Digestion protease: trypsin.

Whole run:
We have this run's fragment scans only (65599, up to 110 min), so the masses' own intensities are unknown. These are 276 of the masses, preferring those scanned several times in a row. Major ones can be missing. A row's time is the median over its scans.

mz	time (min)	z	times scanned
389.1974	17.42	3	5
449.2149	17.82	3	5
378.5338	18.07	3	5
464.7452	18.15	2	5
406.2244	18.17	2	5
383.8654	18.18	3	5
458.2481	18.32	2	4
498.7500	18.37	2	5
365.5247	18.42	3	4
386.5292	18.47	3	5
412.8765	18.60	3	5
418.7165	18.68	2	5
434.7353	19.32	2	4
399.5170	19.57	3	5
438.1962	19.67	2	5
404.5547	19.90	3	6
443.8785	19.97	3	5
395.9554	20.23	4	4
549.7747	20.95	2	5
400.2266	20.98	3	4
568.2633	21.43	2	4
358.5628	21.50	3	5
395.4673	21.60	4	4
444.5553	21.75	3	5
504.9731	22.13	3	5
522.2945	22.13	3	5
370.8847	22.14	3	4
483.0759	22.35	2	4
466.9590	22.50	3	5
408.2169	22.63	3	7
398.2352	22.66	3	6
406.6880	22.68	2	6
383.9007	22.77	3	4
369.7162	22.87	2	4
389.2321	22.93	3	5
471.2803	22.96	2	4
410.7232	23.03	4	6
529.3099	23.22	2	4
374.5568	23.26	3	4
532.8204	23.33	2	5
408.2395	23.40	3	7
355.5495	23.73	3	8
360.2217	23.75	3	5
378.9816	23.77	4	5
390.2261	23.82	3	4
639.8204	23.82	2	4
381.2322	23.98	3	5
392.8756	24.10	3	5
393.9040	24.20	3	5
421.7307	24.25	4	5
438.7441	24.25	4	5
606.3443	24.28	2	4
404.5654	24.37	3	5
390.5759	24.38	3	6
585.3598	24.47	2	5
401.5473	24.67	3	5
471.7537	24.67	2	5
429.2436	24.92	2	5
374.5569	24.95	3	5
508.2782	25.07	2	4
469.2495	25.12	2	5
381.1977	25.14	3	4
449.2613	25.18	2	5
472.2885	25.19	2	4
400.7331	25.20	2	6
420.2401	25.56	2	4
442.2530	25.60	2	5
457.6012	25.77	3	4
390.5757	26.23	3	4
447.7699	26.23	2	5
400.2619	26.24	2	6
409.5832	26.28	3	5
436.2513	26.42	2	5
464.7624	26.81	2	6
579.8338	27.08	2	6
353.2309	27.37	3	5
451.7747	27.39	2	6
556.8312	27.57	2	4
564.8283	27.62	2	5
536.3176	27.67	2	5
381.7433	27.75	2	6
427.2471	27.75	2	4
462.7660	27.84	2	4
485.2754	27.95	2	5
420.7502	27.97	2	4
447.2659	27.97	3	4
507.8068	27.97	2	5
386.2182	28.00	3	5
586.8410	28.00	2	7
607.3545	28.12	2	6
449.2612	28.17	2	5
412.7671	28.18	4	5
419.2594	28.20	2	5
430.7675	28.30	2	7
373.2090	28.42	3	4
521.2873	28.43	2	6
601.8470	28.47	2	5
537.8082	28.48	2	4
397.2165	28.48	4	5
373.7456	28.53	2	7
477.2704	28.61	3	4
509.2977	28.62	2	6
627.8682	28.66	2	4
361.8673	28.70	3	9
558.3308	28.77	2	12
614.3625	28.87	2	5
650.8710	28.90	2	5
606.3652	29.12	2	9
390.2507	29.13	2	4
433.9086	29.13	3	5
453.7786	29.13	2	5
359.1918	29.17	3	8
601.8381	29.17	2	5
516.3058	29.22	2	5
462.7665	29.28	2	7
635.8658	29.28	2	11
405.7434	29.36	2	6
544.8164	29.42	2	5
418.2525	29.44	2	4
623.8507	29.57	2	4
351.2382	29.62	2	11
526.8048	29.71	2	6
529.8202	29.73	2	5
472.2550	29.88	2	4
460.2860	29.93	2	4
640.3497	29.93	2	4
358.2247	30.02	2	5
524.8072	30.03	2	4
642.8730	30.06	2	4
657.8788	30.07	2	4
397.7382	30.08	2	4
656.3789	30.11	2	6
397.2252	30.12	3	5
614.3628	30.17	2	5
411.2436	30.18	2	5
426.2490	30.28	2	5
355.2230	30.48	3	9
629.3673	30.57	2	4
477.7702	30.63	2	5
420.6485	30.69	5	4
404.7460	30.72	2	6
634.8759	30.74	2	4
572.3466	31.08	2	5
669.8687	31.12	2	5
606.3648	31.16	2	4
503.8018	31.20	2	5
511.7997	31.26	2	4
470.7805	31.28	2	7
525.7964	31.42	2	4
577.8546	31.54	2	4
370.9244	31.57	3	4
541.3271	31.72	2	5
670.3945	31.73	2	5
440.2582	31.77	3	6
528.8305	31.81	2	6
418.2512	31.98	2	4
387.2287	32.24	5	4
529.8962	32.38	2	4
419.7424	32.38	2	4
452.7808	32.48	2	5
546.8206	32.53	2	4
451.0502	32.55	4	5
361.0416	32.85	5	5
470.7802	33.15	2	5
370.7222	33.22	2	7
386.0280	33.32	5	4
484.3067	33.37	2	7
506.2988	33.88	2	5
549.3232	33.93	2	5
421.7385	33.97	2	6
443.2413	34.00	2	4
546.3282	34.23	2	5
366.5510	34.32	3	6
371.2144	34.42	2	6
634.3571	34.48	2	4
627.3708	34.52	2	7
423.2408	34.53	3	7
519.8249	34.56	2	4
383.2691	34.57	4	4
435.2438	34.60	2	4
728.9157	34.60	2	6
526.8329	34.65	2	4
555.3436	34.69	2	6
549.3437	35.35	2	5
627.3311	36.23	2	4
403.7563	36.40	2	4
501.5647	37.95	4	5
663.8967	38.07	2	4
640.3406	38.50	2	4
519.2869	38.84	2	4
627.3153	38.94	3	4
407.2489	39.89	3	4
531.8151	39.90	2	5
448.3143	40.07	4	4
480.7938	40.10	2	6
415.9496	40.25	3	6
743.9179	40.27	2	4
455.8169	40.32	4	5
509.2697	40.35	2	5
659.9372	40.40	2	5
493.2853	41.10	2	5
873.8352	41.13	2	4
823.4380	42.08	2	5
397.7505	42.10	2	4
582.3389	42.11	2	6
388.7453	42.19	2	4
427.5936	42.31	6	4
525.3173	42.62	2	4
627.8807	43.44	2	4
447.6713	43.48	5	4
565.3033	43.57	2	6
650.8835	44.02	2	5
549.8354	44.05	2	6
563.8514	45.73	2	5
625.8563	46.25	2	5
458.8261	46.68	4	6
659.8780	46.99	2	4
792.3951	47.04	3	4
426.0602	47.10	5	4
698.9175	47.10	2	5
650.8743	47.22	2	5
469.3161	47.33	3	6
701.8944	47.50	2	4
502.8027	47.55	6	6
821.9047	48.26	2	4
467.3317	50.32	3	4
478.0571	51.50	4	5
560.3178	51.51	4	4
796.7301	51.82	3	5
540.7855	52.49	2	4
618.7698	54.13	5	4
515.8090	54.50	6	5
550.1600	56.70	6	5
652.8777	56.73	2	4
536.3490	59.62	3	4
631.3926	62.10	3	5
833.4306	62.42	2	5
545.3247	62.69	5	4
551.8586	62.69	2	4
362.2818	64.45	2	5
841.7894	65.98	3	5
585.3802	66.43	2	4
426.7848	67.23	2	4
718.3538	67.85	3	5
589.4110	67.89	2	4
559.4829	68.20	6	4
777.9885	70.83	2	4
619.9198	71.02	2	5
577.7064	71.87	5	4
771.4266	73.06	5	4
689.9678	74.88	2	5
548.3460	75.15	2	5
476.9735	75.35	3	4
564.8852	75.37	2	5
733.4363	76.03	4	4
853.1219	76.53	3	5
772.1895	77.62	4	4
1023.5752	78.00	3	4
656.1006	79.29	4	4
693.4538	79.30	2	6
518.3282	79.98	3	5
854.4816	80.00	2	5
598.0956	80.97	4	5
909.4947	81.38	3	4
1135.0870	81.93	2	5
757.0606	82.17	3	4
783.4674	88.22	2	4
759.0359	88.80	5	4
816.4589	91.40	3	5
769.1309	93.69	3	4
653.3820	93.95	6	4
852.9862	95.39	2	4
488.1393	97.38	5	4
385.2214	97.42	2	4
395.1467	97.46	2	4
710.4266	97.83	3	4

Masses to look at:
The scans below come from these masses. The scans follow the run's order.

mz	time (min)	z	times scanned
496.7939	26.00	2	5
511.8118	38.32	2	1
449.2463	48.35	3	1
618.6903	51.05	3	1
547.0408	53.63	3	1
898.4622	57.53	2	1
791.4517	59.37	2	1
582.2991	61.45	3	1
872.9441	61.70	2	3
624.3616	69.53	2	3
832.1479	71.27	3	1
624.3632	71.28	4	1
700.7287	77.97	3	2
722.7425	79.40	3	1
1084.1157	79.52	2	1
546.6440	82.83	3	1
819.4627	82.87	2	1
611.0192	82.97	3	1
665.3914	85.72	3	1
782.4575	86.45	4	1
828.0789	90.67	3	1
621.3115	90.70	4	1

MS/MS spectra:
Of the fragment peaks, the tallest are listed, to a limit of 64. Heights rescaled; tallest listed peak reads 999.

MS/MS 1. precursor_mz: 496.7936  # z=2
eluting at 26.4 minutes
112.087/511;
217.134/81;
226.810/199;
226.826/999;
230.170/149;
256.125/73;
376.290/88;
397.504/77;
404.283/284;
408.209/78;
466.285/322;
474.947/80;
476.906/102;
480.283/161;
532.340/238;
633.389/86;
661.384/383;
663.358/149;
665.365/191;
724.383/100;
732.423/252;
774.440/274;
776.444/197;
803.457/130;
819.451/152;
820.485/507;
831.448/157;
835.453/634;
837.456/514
Proposed peptide: unknown

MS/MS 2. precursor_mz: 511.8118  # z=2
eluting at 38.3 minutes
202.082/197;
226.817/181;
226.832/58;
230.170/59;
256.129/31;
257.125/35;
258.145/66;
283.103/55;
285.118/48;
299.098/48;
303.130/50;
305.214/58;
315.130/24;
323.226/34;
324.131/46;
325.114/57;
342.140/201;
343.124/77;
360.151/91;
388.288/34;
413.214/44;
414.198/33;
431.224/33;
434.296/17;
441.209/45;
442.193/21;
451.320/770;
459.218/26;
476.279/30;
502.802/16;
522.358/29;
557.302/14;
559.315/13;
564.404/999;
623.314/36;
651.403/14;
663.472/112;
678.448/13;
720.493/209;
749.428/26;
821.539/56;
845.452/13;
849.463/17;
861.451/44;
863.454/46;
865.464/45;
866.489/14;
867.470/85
Proposed peptide: SNTGVLK[TMTpro]
Probability correct: 0.98
Ions assigned: 202.08 [b2], 258.15 [internal TGV], 285.12 [b3-18], 303.13 [b3], 305.21 [intact tag], 342.14 [b4-18], 343.12 [b4-17], 360.15 [b4], 431.22 [a5], 434.30 [y1-17], 441.21 [b5-18], 442.19 [b5-17], 451.32 [y1], 459.22 [b5], 502.80 [p-18^2], 564.40 [y2], 663.47 [y3], 720.49 [y4], 821.54 [y5]

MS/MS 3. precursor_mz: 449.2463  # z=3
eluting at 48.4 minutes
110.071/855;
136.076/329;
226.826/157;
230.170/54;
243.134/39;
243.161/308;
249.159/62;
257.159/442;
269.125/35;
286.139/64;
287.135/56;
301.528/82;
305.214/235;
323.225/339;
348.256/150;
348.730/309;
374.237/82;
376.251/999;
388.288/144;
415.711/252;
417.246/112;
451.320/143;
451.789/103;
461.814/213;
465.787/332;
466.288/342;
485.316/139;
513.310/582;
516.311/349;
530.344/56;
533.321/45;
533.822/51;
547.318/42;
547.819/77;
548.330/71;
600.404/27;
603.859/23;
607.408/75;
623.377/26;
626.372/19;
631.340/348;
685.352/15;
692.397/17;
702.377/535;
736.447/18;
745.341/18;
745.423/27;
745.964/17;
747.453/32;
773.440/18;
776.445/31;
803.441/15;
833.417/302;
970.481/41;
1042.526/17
Proposed peptide: [TMTpro]-AHMADVLER
Probability correct: 0.98
Ions assigned: 110.07 [Imm-H], 243.13 [internal LE], 257.16 [b2^2], 286.14 [internal ADV], 287.14 [y2-17], 305.21 [intact tag], 348.26 [a1], 376.25 [b1], 415.71 [b5^2], 417.25 [y3], 485.32 [a2], 513.31 [b2], 516.31 [y4], 631.34 [y5], 685.35 [y6-17], 702.38 [y6], 833.42 [y7], 970.48 [y8]

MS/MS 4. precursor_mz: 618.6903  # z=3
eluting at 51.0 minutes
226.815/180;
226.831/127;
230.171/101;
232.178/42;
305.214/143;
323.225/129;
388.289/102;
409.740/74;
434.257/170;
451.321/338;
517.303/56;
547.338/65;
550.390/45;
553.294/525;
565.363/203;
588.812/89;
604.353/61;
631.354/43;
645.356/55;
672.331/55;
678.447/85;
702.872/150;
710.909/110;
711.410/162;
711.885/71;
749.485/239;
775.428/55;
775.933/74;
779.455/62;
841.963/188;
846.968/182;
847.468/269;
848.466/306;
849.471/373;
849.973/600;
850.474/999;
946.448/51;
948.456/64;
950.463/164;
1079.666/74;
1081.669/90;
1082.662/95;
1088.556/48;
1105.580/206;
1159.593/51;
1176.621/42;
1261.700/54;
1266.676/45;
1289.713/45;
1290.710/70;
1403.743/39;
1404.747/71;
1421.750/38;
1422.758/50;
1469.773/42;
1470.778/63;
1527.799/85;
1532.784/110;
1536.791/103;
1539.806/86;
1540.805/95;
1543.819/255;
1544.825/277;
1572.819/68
Proposed peptide: [TMTpro]-EIRDTADALNK[TMTpro]
Probability correct: 0.99
Ions assigned: 305.21 [intact tag], 409.74 [b4^2], 434.26 [b1], 451.32 [y1], 547.34 [b2], 553.29 [b7^2], 565.36 [y2], 588.81 [b8^2], 645.36 [b9^2], 678.45 [y3], 710.91 [y10^2], 711.41 [y10^2 M+1], 749.49 [y4], 1088.56 [b7-17], 1105.58 [b7], 1159.59 [b8-17], 1176.62 [b8], 1261.70 [a9], 1289.71 [b9], 1290.71 [y9-17], 1403.74 [b10]

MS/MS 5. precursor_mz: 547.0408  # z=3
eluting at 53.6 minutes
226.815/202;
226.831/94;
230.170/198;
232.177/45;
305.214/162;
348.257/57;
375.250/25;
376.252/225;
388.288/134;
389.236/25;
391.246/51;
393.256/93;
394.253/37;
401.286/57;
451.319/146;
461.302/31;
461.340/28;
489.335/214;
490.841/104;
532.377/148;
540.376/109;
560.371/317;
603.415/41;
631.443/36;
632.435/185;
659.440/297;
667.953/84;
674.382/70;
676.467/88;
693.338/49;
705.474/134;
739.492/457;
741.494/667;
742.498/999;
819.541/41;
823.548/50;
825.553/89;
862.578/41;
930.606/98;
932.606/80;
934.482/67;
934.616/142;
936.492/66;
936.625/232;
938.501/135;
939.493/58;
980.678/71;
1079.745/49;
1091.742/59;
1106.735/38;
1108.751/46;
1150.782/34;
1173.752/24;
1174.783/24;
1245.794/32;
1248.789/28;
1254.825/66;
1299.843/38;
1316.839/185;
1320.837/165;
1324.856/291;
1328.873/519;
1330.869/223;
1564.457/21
Proposed peptide: [TMTpro]-ALAVK[TMTpro]PK[TMTpro]
Probability correct: 0.99
Ions assigned: 305.21 [intact tag], 348.26 [a1], 376.25 [b1], 451.32 [y1], 461.34 [a2], 489.34 [b2], 490.84 [y3^2], 532.38 [a3], 540.38 [y4^2], 560.37 [b3], 603.42 [internal AVK[TMTpro]], 631.44 [a4], 632.44 [y6^2], 659.44 [b4], 980.68 [y3], 1079.75 [y4], 1091.74 [b5], 1150.78 [y5]

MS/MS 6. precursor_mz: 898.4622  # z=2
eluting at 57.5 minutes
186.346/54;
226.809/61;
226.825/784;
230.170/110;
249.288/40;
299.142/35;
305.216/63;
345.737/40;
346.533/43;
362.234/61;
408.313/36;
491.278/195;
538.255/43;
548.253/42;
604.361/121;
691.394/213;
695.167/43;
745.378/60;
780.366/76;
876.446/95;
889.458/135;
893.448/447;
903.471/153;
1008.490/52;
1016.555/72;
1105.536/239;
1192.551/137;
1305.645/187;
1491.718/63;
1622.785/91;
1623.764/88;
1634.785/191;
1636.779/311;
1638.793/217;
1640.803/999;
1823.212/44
Proposed peptide: [TMTpro]-GEISPDINTAMTSR
Probability correct: 0.99
Ions assigned: 305.22 [intact tag], 362.23 [b1], 491.28 [b2], 548.25 [y5-17], 604.36 [b3], 691.39 [b4], 780.37 [y7], 889.46 [p-18^2], 893.45 [y8], 903.47 [b6], 1016.56 [b7], 1105.54 [y10], 1192.55 [y11], 1305.65 [y12]

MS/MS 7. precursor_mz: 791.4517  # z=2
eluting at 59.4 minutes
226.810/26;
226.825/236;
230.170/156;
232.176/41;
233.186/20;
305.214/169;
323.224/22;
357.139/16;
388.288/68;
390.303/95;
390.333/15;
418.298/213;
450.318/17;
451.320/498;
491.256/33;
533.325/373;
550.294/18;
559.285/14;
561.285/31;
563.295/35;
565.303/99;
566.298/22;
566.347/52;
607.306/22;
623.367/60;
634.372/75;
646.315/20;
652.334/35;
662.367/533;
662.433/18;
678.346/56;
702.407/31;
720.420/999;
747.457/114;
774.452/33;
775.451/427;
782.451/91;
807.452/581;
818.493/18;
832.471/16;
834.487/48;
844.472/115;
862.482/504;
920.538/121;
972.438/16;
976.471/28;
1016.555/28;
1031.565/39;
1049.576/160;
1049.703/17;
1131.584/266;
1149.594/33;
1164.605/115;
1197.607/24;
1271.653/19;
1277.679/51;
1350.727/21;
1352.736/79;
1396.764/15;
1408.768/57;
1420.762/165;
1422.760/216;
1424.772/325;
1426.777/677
Proposed peptide: [TMTpro]-LDEISPGDK[TMTpro]
Probability correct: 0.99
Ions assigned: 305.21 [intact tag], 357.14 [internal SPGD], 390.30 [a1], 418.30 [b1], 451.32 [y1], 533.33 [b2], 566.35 [y2], 623.37 [y3], 634.37 [a3], 662.37 [b3], 702.41 [y4-18], 720.42 [y4], 747.46 [a4], 775.45 [b4], 782.45 [p-18^2], 807.45 [y5], 834.49 [a5], 844.47 [b5-18], 862.48 [b5], 920.54 [y6], 1016.56 [b7], 1031.57 [y7-18], 1049.58 [y7], 1131.58 [b8], 1164.61 [y8]

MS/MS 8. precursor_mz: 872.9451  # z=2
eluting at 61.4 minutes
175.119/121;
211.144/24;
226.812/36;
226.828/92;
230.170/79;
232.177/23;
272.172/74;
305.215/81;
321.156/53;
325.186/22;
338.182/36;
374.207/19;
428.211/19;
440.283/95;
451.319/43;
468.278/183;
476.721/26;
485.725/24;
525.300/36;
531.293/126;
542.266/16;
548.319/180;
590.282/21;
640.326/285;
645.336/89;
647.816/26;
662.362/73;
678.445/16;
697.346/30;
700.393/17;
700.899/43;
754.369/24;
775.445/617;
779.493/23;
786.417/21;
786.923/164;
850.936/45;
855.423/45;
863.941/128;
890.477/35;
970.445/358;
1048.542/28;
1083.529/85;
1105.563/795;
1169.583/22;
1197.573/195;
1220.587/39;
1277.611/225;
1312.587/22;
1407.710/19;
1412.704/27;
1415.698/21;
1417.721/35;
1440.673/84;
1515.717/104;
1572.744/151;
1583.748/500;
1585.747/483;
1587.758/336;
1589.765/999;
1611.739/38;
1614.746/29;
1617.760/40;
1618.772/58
Proposed peptide: [TMTpro]-YGDGGTDINPLYR
Probability correct: 0.99
Ions assigned: 175.12 [y1], 211.14 [internal PL], 305.22 [intact tag], 321.16 [y2-17], 325.19 [internal INP], 338.18 [y2], 374.21 [internal PLY], 440.28 [a1], 468.28 [b1], 525.30 [b2], 531.29 [y4-17], 548.32 [y4], 640.33 [b3], 645.34 [y5-17], 662.36 [y5], 697.35 [b4], 754.37 [b5], 775.45 [y6], 855.42 [b6], 863.94 [p-18^2], 890.48 [y7], 970.45 [b7], 1048.54 [y9], 1083.53 [b8], 1105.56 [y10], 1169.58 [a9], 1197.57 [b9], 1220.59 [y11], 1277.61 [y12], 1407.71 [b11]

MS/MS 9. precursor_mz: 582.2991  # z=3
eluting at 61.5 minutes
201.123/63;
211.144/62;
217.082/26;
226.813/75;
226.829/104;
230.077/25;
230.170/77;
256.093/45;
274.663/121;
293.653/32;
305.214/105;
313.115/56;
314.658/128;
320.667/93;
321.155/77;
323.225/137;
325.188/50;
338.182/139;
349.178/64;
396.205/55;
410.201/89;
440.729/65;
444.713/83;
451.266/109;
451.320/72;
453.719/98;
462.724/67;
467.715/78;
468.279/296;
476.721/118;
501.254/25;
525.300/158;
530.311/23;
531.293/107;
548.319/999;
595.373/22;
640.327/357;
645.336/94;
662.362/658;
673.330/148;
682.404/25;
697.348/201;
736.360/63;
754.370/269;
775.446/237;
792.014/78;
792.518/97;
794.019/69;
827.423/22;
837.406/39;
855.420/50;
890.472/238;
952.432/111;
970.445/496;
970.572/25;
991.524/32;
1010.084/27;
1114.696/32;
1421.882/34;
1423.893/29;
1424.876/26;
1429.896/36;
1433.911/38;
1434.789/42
The same neutral mass as scan 8, at another charge and at about the same time. Recurring here: scan 8's b5, b6, b7, y2, y4, y5, y6 and y7.
Proposed peptide: [TMTpro]-YGDGGTDINPLYR
Probability correct: 0.99
Ions assigned: 211.14 [internal PL], 217.08 [internal TD], 230.08 [internal GDG], 274.66 [y4^2], 305.21 [intact tag], 321.16 [y2-17], 325.19 [internal INP], 338.18 [y2], 451.27 [y3], 468.28 [b1], 525.30 [b2], 530.31 [y4-18], 531.29 [y4-17], 548.32 [y4], 640.33 [b3], 645.34 [y5-17], 662.36 [y5], 697.35 [b4], 736.36 [b5-18], 754.37 [b5], 775.45 [y6], 827.42 [a6], 837.41 [b6-18], 855.42 [b6], 890.47 [y7], 952.43 [b7-18], 970.45 [b7], 991.52 [y8]

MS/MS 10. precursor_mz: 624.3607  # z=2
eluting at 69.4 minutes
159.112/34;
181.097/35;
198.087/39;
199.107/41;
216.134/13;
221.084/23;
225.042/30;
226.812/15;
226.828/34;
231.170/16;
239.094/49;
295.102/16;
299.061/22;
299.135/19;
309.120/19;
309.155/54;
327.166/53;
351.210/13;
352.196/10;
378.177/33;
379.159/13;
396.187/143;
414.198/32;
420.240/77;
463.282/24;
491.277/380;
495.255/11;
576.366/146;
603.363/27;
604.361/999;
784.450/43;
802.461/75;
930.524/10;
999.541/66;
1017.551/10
Proposed peptide: [TMTpro]-DAIPTQSVL
Probability correct: 0.99
Ions assigned: 181.10 [internal PT-18], 199.11 [internal PT], 231.17 [y2], 309.16 [internal PTQ-18], 327.17 [internal PTQ], 414.20 [internal PTQS], 420.24 [b1], 463.28 [a2], 491.28 [b2], 576.37 [a3], 604.36 [b3], 784.45 [b5-18], 802.46 [b5], 930.52 [b6], 999.54 [b7-18], 1017.55 [b7]

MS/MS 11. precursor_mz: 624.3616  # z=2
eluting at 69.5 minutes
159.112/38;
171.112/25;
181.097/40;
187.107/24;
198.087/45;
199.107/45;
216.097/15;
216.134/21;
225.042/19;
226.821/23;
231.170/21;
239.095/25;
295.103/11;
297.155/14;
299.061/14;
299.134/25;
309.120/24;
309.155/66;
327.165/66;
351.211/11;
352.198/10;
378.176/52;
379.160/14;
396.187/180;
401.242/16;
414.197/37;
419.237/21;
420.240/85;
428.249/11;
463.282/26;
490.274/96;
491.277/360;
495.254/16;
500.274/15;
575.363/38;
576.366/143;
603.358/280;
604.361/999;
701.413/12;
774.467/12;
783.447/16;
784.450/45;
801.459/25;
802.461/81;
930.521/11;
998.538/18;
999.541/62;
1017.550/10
The same precursor as scan 10 and at about the same time. Shared peaks include scan 10's b1, b2, b3, b5, b6, b7 and y2.
Proposed peptide: [TMTpro]-DAIPTQSVL
Probability correct: 0.99
Ions assigned: 159.11 [internal SV-28], 171.11 [internal PT-28], 181.10 [internal PT-18], 187.11 [internal SV], 198.09 [internal QS-18], 199.11 [internal PT], 216.10 [internal QS], 231.17 [y2], 309.16 [internal PTQ-18], 327.17 [internal PTQ], 414.20 [internal PTQS], 420.24 [b1], 428.25 [y4-18], 463.28 [a2], 491.28 [b2], 576.37 [a3], 604.36 [b3], 701.41 [b4], 774.47 [a5], 784.45 [b5-18], 802.46 [b5], 930.52 [b6], 999.54 [b7-18], 1017.55 [b7]

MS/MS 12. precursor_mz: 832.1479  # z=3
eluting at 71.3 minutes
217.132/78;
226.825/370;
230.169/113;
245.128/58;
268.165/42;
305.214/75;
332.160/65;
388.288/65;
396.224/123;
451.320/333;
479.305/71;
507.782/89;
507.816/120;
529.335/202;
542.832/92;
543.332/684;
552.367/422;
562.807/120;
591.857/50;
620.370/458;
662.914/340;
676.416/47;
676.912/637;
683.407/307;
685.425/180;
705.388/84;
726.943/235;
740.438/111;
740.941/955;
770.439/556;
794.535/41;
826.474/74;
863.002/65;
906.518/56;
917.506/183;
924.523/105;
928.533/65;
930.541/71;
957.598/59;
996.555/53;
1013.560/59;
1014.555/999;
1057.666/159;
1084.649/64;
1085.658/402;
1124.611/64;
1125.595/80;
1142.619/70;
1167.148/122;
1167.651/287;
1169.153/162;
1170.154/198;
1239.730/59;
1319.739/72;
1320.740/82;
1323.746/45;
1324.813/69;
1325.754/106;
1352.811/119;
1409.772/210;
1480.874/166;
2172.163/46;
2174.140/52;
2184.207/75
Proposed peptide: [TMTpro]-GK[TMTpro]YGAPGLQPFSMTK[TMTpro]
Probability correct: 0.99
Ions assigned: 217.13 [internal PF-28], 245.13 [internal PF], 268.17 [internal PGL], 305.21 [intact tag], 332.16 [internal PFS], 396.22 [internal PGLQ], 451.32 [y1], 479.31 [b3^2], 507.78 [y6^2], 507.82 [b4^2], 543.33 [b5^2], 552.37 [y2], 562.81 [y7-18^2], 591.86 [b6^2], 620.37 [b7^2], 676.91 [b8^2], 683.41 [y3], 705.39 [y10^2], 740.94 [b9^2], 770.44 [y4], 794.54 [b2], 826.47 [p-17^3], 863.00 [b11^2], 906.52 [b12^2], 917.51 [y5], 957.60 [b3], 996.56 [y6-18], 1013.56 [b14-18^2], 1014.56 [y6], 1057.67 [a5], 1085.66 [b5], 1124.61 [y7-18], 1125.60 [y7-17], 1142.62 [y7], 1239.73 [b7], 1324.81 [a8], 1352.81 [b8], 1409.77 [y10], 1480.87 [b9]

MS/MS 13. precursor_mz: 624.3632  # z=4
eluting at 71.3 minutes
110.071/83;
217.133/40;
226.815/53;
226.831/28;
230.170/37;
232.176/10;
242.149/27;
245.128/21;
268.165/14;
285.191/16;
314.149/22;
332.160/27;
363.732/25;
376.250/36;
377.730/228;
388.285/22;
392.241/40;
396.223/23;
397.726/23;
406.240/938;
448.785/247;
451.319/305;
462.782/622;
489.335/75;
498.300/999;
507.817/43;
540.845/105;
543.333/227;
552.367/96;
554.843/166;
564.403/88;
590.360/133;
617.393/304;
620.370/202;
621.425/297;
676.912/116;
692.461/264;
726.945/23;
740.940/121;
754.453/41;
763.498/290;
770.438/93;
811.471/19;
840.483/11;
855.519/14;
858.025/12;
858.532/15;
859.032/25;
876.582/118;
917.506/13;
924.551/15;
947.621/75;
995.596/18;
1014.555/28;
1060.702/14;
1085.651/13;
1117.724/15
Same neutral mass as scan 12, at another charge and at about the same time. The peaks in common include scan 12's b7^2, b8^2, b9^2, y1, y2, y4, y5 and y6.
Proposed peptide: [TMTpro]-GK[TMTpro]YGAPGLQPFSMTK[TMTpro]
Probability correct: 0.99
Ions assigned: 451.32 [y1], 507.82 [b4^2], 543.33 [b5^2], 552.37 [y2], 620.37 [b7^2], 676.91 [b8^2], 740.94 [b9^2], 770.44 [y4], 917.51 [y5], 1014.56 [y6], 1085.65 [b5]
Probable co-eluting peptide: [TMTpro]-AIQHGLAIAAGIK[TMTpro], 3+, precursor 624.40. Ions: 489.34 [b2], 564.40 [y2], 617.39 [b3], 621.43 [y3], 692.46 [y4], 754.45 [b4], 763.50 [y5], 811.47 [b5], 876.58 [y6], 924.55 [b6], 947.62 [y7], 995.60 [b7], 1060.70 [y8], 1117.72 [y9]

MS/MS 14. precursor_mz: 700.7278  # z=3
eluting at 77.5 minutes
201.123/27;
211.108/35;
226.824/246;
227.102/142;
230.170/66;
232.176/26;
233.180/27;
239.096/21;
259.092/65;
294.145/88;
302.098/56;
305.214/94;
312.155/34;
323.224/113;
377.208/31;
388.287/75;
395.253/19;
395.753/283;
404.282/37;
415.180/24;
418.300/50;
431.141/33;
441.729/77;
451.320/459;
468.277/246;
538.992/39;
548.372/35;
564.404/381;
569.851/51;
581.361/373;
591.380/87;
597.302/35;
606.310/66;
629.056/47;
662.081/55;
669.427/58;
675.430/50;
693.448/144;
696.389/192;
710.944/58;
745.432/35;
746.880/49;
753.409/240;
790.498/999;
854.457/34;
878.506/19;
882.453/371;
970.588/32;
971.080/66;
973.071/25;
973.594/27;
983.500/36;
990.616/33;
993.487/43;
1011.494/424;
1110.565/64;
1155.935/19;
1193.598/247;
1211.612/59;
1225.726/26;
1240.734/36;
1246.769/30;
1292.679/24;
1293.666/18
Proposed peptide: [TMTpro]-YLN[Deamidated]GEEVTVPELK[TMTpro]
Probability correct: 0.99
Ions assigned: 201.12 [internal VT], 227.10 [internal PE], 259.09 [internal EE], 302.10 [internal N[Deamidated]GE], 305.21 [intact tag], 395.75 [y4^2], 415.18 [internal LN[Deamidated]GE], 431.14 [internal N[Deamidated]GEE], 451.32 [y1], 468.28 [b1], 564.40 [y2], 581.36 [b2], 675.43 [y3-18], 693.45 [y3], 696.39 [b3], 753.41 [b4], 790.50 [y4], 854.46 [a5], 882.45 [b5], 973.59 [y6-17], 983.50 [a6], 990.62 [y6], 993.49 [b6-18], 1011.49 [b6], 1110.57 [b7], 1193.60 [b8-18], 1211.61 [b8], 1292.68 [b9-18]

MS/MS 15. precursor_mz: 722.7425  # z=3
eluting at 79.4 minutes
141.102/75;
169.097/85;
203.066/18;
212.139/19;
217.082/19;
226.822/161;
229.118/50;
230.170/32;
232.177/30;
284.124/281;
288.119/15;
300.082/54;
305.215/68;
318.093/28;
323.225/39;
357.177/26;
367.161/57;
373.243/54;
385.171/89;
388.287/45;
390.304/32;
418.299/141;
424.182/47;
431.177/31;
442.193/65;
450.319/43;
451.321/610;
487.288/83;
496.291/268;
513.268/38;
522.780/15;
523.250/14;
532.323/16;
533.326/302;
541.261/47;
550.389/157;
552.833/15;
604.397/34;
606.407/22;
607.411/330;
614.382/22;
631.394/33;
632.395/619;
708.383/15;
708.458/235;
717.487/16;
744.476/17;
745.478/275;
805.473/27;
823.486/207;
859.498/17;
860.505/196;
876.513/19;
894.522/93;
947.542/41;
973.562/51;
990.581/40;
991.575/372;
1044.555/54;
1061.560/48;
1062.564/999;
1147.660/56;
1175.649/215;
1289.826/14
Proposed peptide: [TMTpro]-IDVLDSDIPADTGVK[TMTpro]
Probability correct: 0.99
Ions assigned: 141.10 [internal PA-28], 169.10 [internal PA], 203.07 [internal DS], 217.08 [internal DT], 229.12 [internal LD], 284.12 [internal PAD], 288.12 [internal ADT], 300.08 [internal DSD-18], 305.22 [intact tag], 318.09 [internal DSD], 385.17 [internal PADT], 390.30 [a1], 418.30 [b1], 431.18 [internal LDSD], 442.19 [internal PADTG], 451.32 [y1], 487.29 [y7-18^2], 496.29 [y7^2], 533.33 [b2], 541.26 [internal PADTGV], 550.39 [y2], 552.83 [y8^2], 604.40 [a3], 607.41 [y3], 614.38 [b3-18], 632.40 [b3], 708.46 [y4], 717.49 [a4], 745.48 [b4], 805.47 [y5-18], 823.49 [y5], 860.51 [b5], 876.51 [y6-18], 894.52 [y6], 947.54 [b6], 973.56 [y7-18], 991.58 [y7], 1044.56 [b7-18], 1062.56 [b7], 1147.66 [a8], 1175.65 [b8]

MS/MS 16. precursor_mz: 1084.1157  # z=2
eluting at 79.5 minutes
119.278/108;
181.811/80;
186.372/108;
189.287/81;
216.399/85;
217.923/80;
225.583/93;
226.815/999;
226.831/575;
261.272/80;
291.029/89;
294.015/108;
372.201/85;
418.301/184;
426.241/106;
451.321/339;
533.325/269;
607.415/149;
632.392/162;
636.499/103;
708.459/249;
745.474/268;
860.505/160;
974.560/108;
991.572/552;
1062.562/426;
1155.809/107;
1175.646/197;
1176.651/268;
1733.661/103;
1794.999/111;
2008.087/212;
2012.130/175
Proposed peptide: [TMTpro]-IDVLDSDIPADTGVK[TMTpro] isolated at M+1
Probability correct: 0.99
Ions assigned: 418.30 [b1], 451.32 [y1], 533.33 [b2], 607.42 [y3], 632.39 [b3], 708.46 [y4], 745.47 [b4], 860.51 [b5], 974.56 [y7-17], 991.57 [y7], 1062.56 [b7], 1175.65 [b8], 1176.65 [b8 M+1]

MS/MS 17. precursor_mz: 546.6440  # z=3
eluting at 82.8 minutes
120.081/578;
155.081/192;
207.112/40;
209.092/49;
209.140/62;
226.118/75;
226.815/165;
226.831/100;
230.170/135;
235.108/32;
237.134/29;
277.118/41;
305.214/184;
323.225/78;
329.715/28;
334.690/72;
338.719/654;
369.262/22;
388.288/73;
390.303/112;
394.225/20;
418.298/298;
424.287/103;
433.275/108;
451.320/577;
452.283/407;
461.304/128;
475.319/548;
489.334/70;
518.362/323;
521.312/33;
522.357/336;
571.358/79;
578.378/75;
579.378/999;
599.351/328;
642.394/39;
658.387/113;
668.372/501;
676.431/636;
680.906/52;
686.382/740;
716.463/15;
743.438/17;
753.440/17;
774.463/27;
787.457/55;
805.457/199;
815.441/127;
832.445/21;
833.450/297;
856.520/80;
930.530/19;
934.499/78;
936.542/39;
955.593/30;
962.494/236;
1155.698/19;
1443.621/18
Proposed peptide: [TMTpro]-FFSFEPGAK[TMTpro]
Probability correct: 0.99
Ions assigned: 120.08 [Imm-F], 155.08 [internal PG], 207.11 [internal FS-28], 226.12 [internal PGA], 235.11 [internal FS], 277.12 [internal FE], 305.21 [intact tag], 338.72 [y4^2], 424.29 [a1], 451.32 [y1], 452.28 [b1], 522.36 [y2], 571.36 [a2], 579.38 [y3], 599.35 [b2], 658.39 [a3], 668.37 [b3-18], 676.43 [y4], 686.38 [b3], 787.46 [y5-18], 805.46 [a4], 815.44 [b4-18], 833.45 [b4], 934.50 [a5], 962.49 [b5]

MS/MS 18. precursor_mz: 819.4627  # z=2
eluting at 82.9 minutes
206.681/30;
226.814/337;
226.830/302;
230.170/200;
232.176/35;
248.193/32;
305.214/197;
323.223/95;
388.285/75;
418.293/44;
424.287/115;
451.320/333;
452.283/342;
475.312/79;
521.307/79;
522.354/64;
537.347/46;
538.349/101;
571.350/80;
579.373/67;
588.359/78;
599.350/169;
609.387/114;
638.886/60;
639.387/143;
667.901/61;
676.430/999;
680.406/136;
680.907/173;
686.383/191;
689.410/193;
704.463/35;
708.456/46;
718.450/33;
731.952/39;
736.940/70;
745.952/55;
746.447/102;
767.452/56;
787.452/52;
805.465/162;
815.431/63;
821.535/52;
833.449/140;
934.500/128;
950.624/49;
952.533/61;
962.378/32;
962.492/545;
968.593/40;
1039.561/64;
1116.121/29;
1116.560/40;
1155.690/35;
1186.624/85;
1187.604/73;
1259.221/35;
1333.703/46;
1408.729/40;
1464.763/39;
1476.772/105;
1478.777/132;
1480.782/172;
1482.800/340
Same neutral mass as scan 17, at another charge and at about the same time. Shared peaks include that scan's b2, b3, b4, b5, y1, y2, y3 and y4.
Proposed peptide: [TMTpro]-FFSFEPGAK[TMTpro]
Probability correct: 0.99
Ions assigned: 305.21 [intact tag], 424.29 [a1], 451.32 [y1], 452.28 [b1], 522.35 [y2], 571.35 [a2], 579.37 [y3], 599.35 [b2], 676.43 [y4], 686.38 [b3], 787.45 [y5-18], 805.47 [y5], 815.43 [b4-18], 833.45 [b4], 934.50 [a5], 952.53 [y6], 962.49 [b5], 1039.56 [y7], 1116.56 [b7], 1186.62 [y8], 1187.60 [b8]

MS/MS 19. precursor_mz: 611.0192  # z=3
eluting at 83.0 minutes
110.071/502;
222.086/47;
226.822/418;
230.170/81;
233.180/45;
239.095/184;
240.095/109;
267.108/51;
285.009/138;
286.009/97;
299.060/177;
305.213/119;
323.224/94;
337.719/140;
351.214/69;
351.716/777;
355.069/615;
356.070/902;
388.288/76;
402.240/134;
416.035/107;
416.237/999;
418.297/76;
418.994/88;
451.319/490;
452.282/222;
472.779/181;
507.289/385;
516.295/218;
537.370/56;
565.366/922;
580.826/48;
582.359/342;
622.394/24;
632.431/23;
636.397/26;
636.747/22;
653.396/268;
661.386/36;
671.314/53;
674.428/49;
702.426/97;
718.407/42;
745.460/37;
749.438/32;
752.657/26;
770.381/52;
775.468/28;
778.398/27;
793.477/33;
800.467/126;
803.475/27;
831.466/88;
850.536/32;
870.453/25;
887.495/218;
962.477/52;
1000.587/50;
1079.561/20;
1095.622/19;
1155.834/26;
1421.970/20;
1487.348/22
Proposed peptide: [TMTpro]-FLHEISFAMK[TMTpro]
Probability correct: 0.99
Ions assigned: 110.07 [Imm-H], 267.11 [internal HE], 305.21 [intact tag], 351.72 [b3^2], 416.24 [b4^2], 451.32 [y1], 452.28 [b1], 472.78 [b5^2], 507.29 [b6-18^2], 516.30 [b6^2], 537.37 [a2], 565.37 [b2], 580.83 [b7-18^2], 582.36 [y2], 653.40 [y3], 674.43 [a3], 702.43 [b3], 800.47 [y4], 803.48 [a4], 831.47 [b4], 887.50 [y5], 1000.59 [y6]

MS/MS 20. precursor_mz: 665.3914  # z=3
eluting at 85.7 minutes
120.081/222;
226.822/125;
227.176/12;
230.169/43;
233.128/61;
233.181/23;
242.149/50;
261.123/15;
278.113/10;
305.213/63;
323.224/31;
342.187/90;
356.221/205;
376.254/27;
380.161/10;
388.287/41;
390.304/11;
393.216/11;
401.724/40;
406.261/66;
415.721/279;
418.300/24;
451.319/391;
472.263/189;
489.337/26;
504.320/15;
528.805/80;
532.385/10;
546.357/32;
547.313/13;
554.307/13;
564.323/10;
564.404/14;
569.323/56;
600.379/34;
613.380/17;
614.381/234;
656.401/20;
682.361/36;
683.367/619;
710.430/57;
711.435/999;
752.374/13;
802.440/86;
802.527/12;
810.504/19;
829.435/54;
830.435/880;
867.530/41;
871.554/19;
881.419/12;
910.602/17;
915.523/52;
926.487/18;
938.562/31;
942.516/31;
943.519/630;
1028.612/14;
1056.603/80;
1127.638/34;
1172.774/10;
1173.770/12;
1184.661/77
Proposed peptide: [TMTpro]-TYNFLIAGVPYK[TMTpro]
Probability correct: 0.99
Ions assigned: 120.08 [Imm-F], 227.18 [internal LI], 233.13 [internal PY-28], 242.15 [internal IAG], 261.12 [internal PY], 278.11 [internal YN], 305.21 [intact tag], 356.22 [y3^2], 406.26 [b1], 451.32 [y1], 569.32 [b2], 614.38 [y2], 656.40 [y9^2], 683.37 [b3], 711.44 [y3], 802.44 [a4], 810.50 [y4], 830.44 [b4], 867.53 [y5], 915.52 [a5], 926.49 [b5-17], 938.56 [y6], 943.52 [b5], 1028.61 [a6], 1056.60 [b6], 1127.64 [b7], 1184.66 [b8]

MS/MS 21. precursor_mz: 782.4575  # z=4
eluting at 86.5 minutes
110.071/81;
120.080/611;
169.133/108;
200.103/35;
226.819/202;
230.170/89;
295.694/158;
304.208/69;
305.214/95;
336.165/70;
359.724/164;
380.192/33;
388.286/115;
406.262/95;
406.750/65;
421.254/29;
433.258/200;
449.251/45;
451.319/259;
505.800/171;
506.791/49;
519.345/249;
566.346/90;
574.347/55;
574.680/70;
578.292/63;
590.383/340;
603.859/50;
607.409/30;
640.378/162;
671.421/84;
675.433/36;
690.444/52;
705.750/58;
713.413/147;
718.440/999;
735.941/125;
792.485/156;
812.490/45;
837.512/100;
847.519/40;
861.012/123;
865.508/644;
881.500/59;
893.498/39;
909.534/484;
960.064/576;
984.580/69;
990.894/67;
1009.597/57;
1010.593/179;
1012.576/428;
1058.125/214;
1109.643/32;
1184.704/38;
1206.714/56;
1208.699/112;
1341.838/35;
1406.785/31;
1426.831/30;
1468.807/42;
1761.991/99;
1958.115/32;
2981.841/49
Proposed peptide: [TMTpro]-TLAQFFPVPTHLEK[TMTpro]PVFDK[TMTpro]
Probability correct: 0.99
Ions assigned: 110.07 [Imm-H], 120.08 [Imm-F], 200.10 [internal AQ], 305.21 [intact tag], 336.17 [internal PTH], 380.19 [internal HLE], 406.26 [b1], 449.25 [internal PTHL], 451.32 [y1], 519.35 [b2], 566.35 [y2], 574.35 [y9^3], 574.68 [y9^3 M+1], 578.29 [internal PTHLE], 590.38 [b3], 640.38 [y11^3], 671.42 [y6^2], 675.43 [internal LEK[TMTpro]], 690.44 [a4], 705.75 [y13^3], 713.41 [y3], 718.44 [b4], 735.94 [y7^2], 792.49 [y8^2], 812.49 [y4], 837.51 [a5], 861.01 [y9^2], 865.51 [b5], 893.50 [b13^2], 909.53 [y5], 960.06 [y11^2], 984.58 [a6], 1009.60 [y12^2], 1010.59 [internal PTHLEK[TMTpro]], 1012.58 [b6], 1058.13 [y13^2], 1208.70 [b8], 1341.84 [y6], 1406.79 [b10]

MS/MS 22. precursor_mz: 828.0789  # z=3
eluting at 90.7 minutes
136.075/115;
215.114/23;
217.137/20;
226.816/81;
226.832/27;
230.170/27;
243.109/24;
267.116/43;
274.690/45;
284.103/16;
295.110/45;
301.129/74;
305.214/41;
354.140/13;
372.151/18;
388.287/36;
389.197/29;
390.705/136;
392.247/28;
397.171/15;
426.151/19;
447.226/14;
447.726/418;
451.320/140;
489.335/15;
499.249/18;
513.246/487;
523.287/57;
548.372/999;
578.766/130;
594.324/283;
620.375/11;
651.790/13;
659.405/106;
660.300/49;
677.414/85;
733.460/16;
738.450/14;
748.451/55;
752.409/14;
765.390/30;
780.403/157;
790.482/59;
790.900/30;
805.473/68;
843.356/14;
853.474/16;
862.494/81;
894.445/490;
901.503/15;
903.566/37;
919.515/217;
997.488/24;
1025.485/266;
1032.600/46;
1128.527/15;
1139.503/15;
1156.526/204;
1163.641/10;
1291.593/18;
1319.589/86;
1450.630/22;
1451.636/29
Proposed peptide: [TMTpro]-SMAWNMMYMLGGGAEPK[TMTpro]
Probability correct: 0.99
Ions assigned: 136.08 [Imm-Y], 243.11 [internal GGGA], 267.12 [internal MY-28], 274.69 [y2^2], 295.11 [internal MY], 301.13 [internal WN], 305.21 [intact tag], 392.25 [b1], 426.15 [internal MMY], 451.32 [y1], 523.29 [b2], 548.37 [y2], 594.32 [b3], 659.41 [y3-18], 677.41 [y3], 748.45 [y4], 752.41 [a4], 780.40 [b4], 805.47 [y5], 862.49 [y6], 894.45 [b5], 901.50 [y7-18], 919.52 [y7], 997.49 [a6], 1025.49 [b6], 1032.60 [y8], 1128.53 [a7], 1139.50 [b7-17], 1156.53 [b7], 1163.64 [y9], 1291.59 [a8], 1319.59 [b8], 1450.63 [b9], 1451.64 [b9 M+1]

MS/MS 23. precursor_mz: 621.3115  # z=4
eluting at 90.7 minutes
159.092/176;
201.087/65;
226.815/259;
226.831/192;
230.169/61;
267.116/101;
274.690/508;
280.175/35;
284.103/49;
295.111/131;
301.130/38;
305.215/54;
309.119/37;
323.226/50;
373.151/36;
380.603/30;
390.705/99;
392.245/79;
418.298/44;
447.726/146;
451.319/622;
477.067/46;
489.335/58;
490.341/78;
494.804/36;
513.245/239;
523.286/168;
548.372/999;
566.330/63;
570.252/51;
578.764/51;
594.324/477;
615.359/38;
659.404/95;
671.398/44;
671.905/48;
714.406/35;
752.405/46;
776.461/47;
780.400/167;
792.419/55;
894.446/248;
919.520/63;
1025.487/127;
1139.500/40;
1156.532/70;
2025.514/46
Same neutral mass as scan 22, in a different charge state and at about the same time. The peaks in common include that scan's b4, b5, b6, b7, y1, y2, y2^2 and y7.
Proposed peptide: [TMTpro]-SMAWNMMYMLGGGAEPK[TMTpro]
Probability correct: 0.99
Ions assigned: 159.09 [Imm-W], 201.09 [internal AE], 267.12 [internal MY-28], 274.69 [y2^2], 295.11 [internal MY], 301.13 [internal WN], 305.22 [intact tag], 392.25 [b1], 451.32 [y1], 523.29 [b2], 548.37 [y2], 566.33 [a3], 594.32 [b3], 659.40 [y3-18], 752.41 [a4], 780.40 [b4], 894.45 [b5], 919.52 [y7], 1025.49 [b6], 1139.50 [b7-17], 1156.53 [b7]

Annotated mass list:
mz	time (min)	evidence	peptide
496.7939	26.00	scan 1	unknown
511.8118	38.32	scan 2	SNTGVLK[TMTpro]
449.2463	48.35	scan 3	[TMTpro]-AHMADVLER
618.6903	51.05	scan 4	[TMTpro]-EIRDTADALNK[TMTpro]
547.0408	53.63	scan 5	[TMTpro]-ALAVK[TMTpro]PK[TMTpro]
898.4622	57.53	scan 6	[TMTpro]-GEISPDINTAMTSR
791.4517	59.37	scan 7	[TMTpro]-LDEISPGDK[TMTpro]
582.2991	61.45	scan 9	[TMTpro]-YGDGGTDINPLYR
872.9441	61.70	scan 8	[TMTpro]-YGDGGTDINPLYR
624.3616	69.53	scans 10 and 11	[TMTpro]-DAIPTQSVL
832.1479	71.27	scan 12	[TMTpro]-GK[TMTpro]YGAPGLQPFSMTK[TMTpro]
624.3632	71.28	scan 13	[TMTpro]-GK[TMTpro]YGAPGLQPFSMTK[TMTpro]
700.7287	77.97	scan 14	[TMTpro]-YLN[Deamidated]GEEVTVPELK[TMTpro]
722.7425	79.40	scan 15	[TMTpro]-IDVLDSDIPADTGVK[TMTpro]
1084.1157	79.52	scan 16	[TMTpro]-IDVLDSDIPADTGVK[TMTpro] isolated at M+1
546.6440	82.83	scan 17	[TMTpro]-FFSFEPGAK[TMTpro]
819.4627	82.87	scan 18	[TMTpro]-FFSFEPGAK[TMTpro]
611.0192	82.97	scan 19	[TMTpro]-FLHEISFAMK[TMTpro]
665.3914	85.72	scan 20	[TMTpro]-TYNFLIAGVPYK[TMTpro]
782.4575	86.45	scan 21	[TMTpro]-TLAQFFPVPTHLEK[TMTpro]PVFDK[TMTpro]
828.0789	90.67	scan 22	[TMTpro]-SMAWNMMYMLGGGAEPK[TMTpro]
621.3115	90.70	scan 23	[TMTpro]-SMAWNMMYMLGGGAEPK[TMTpro]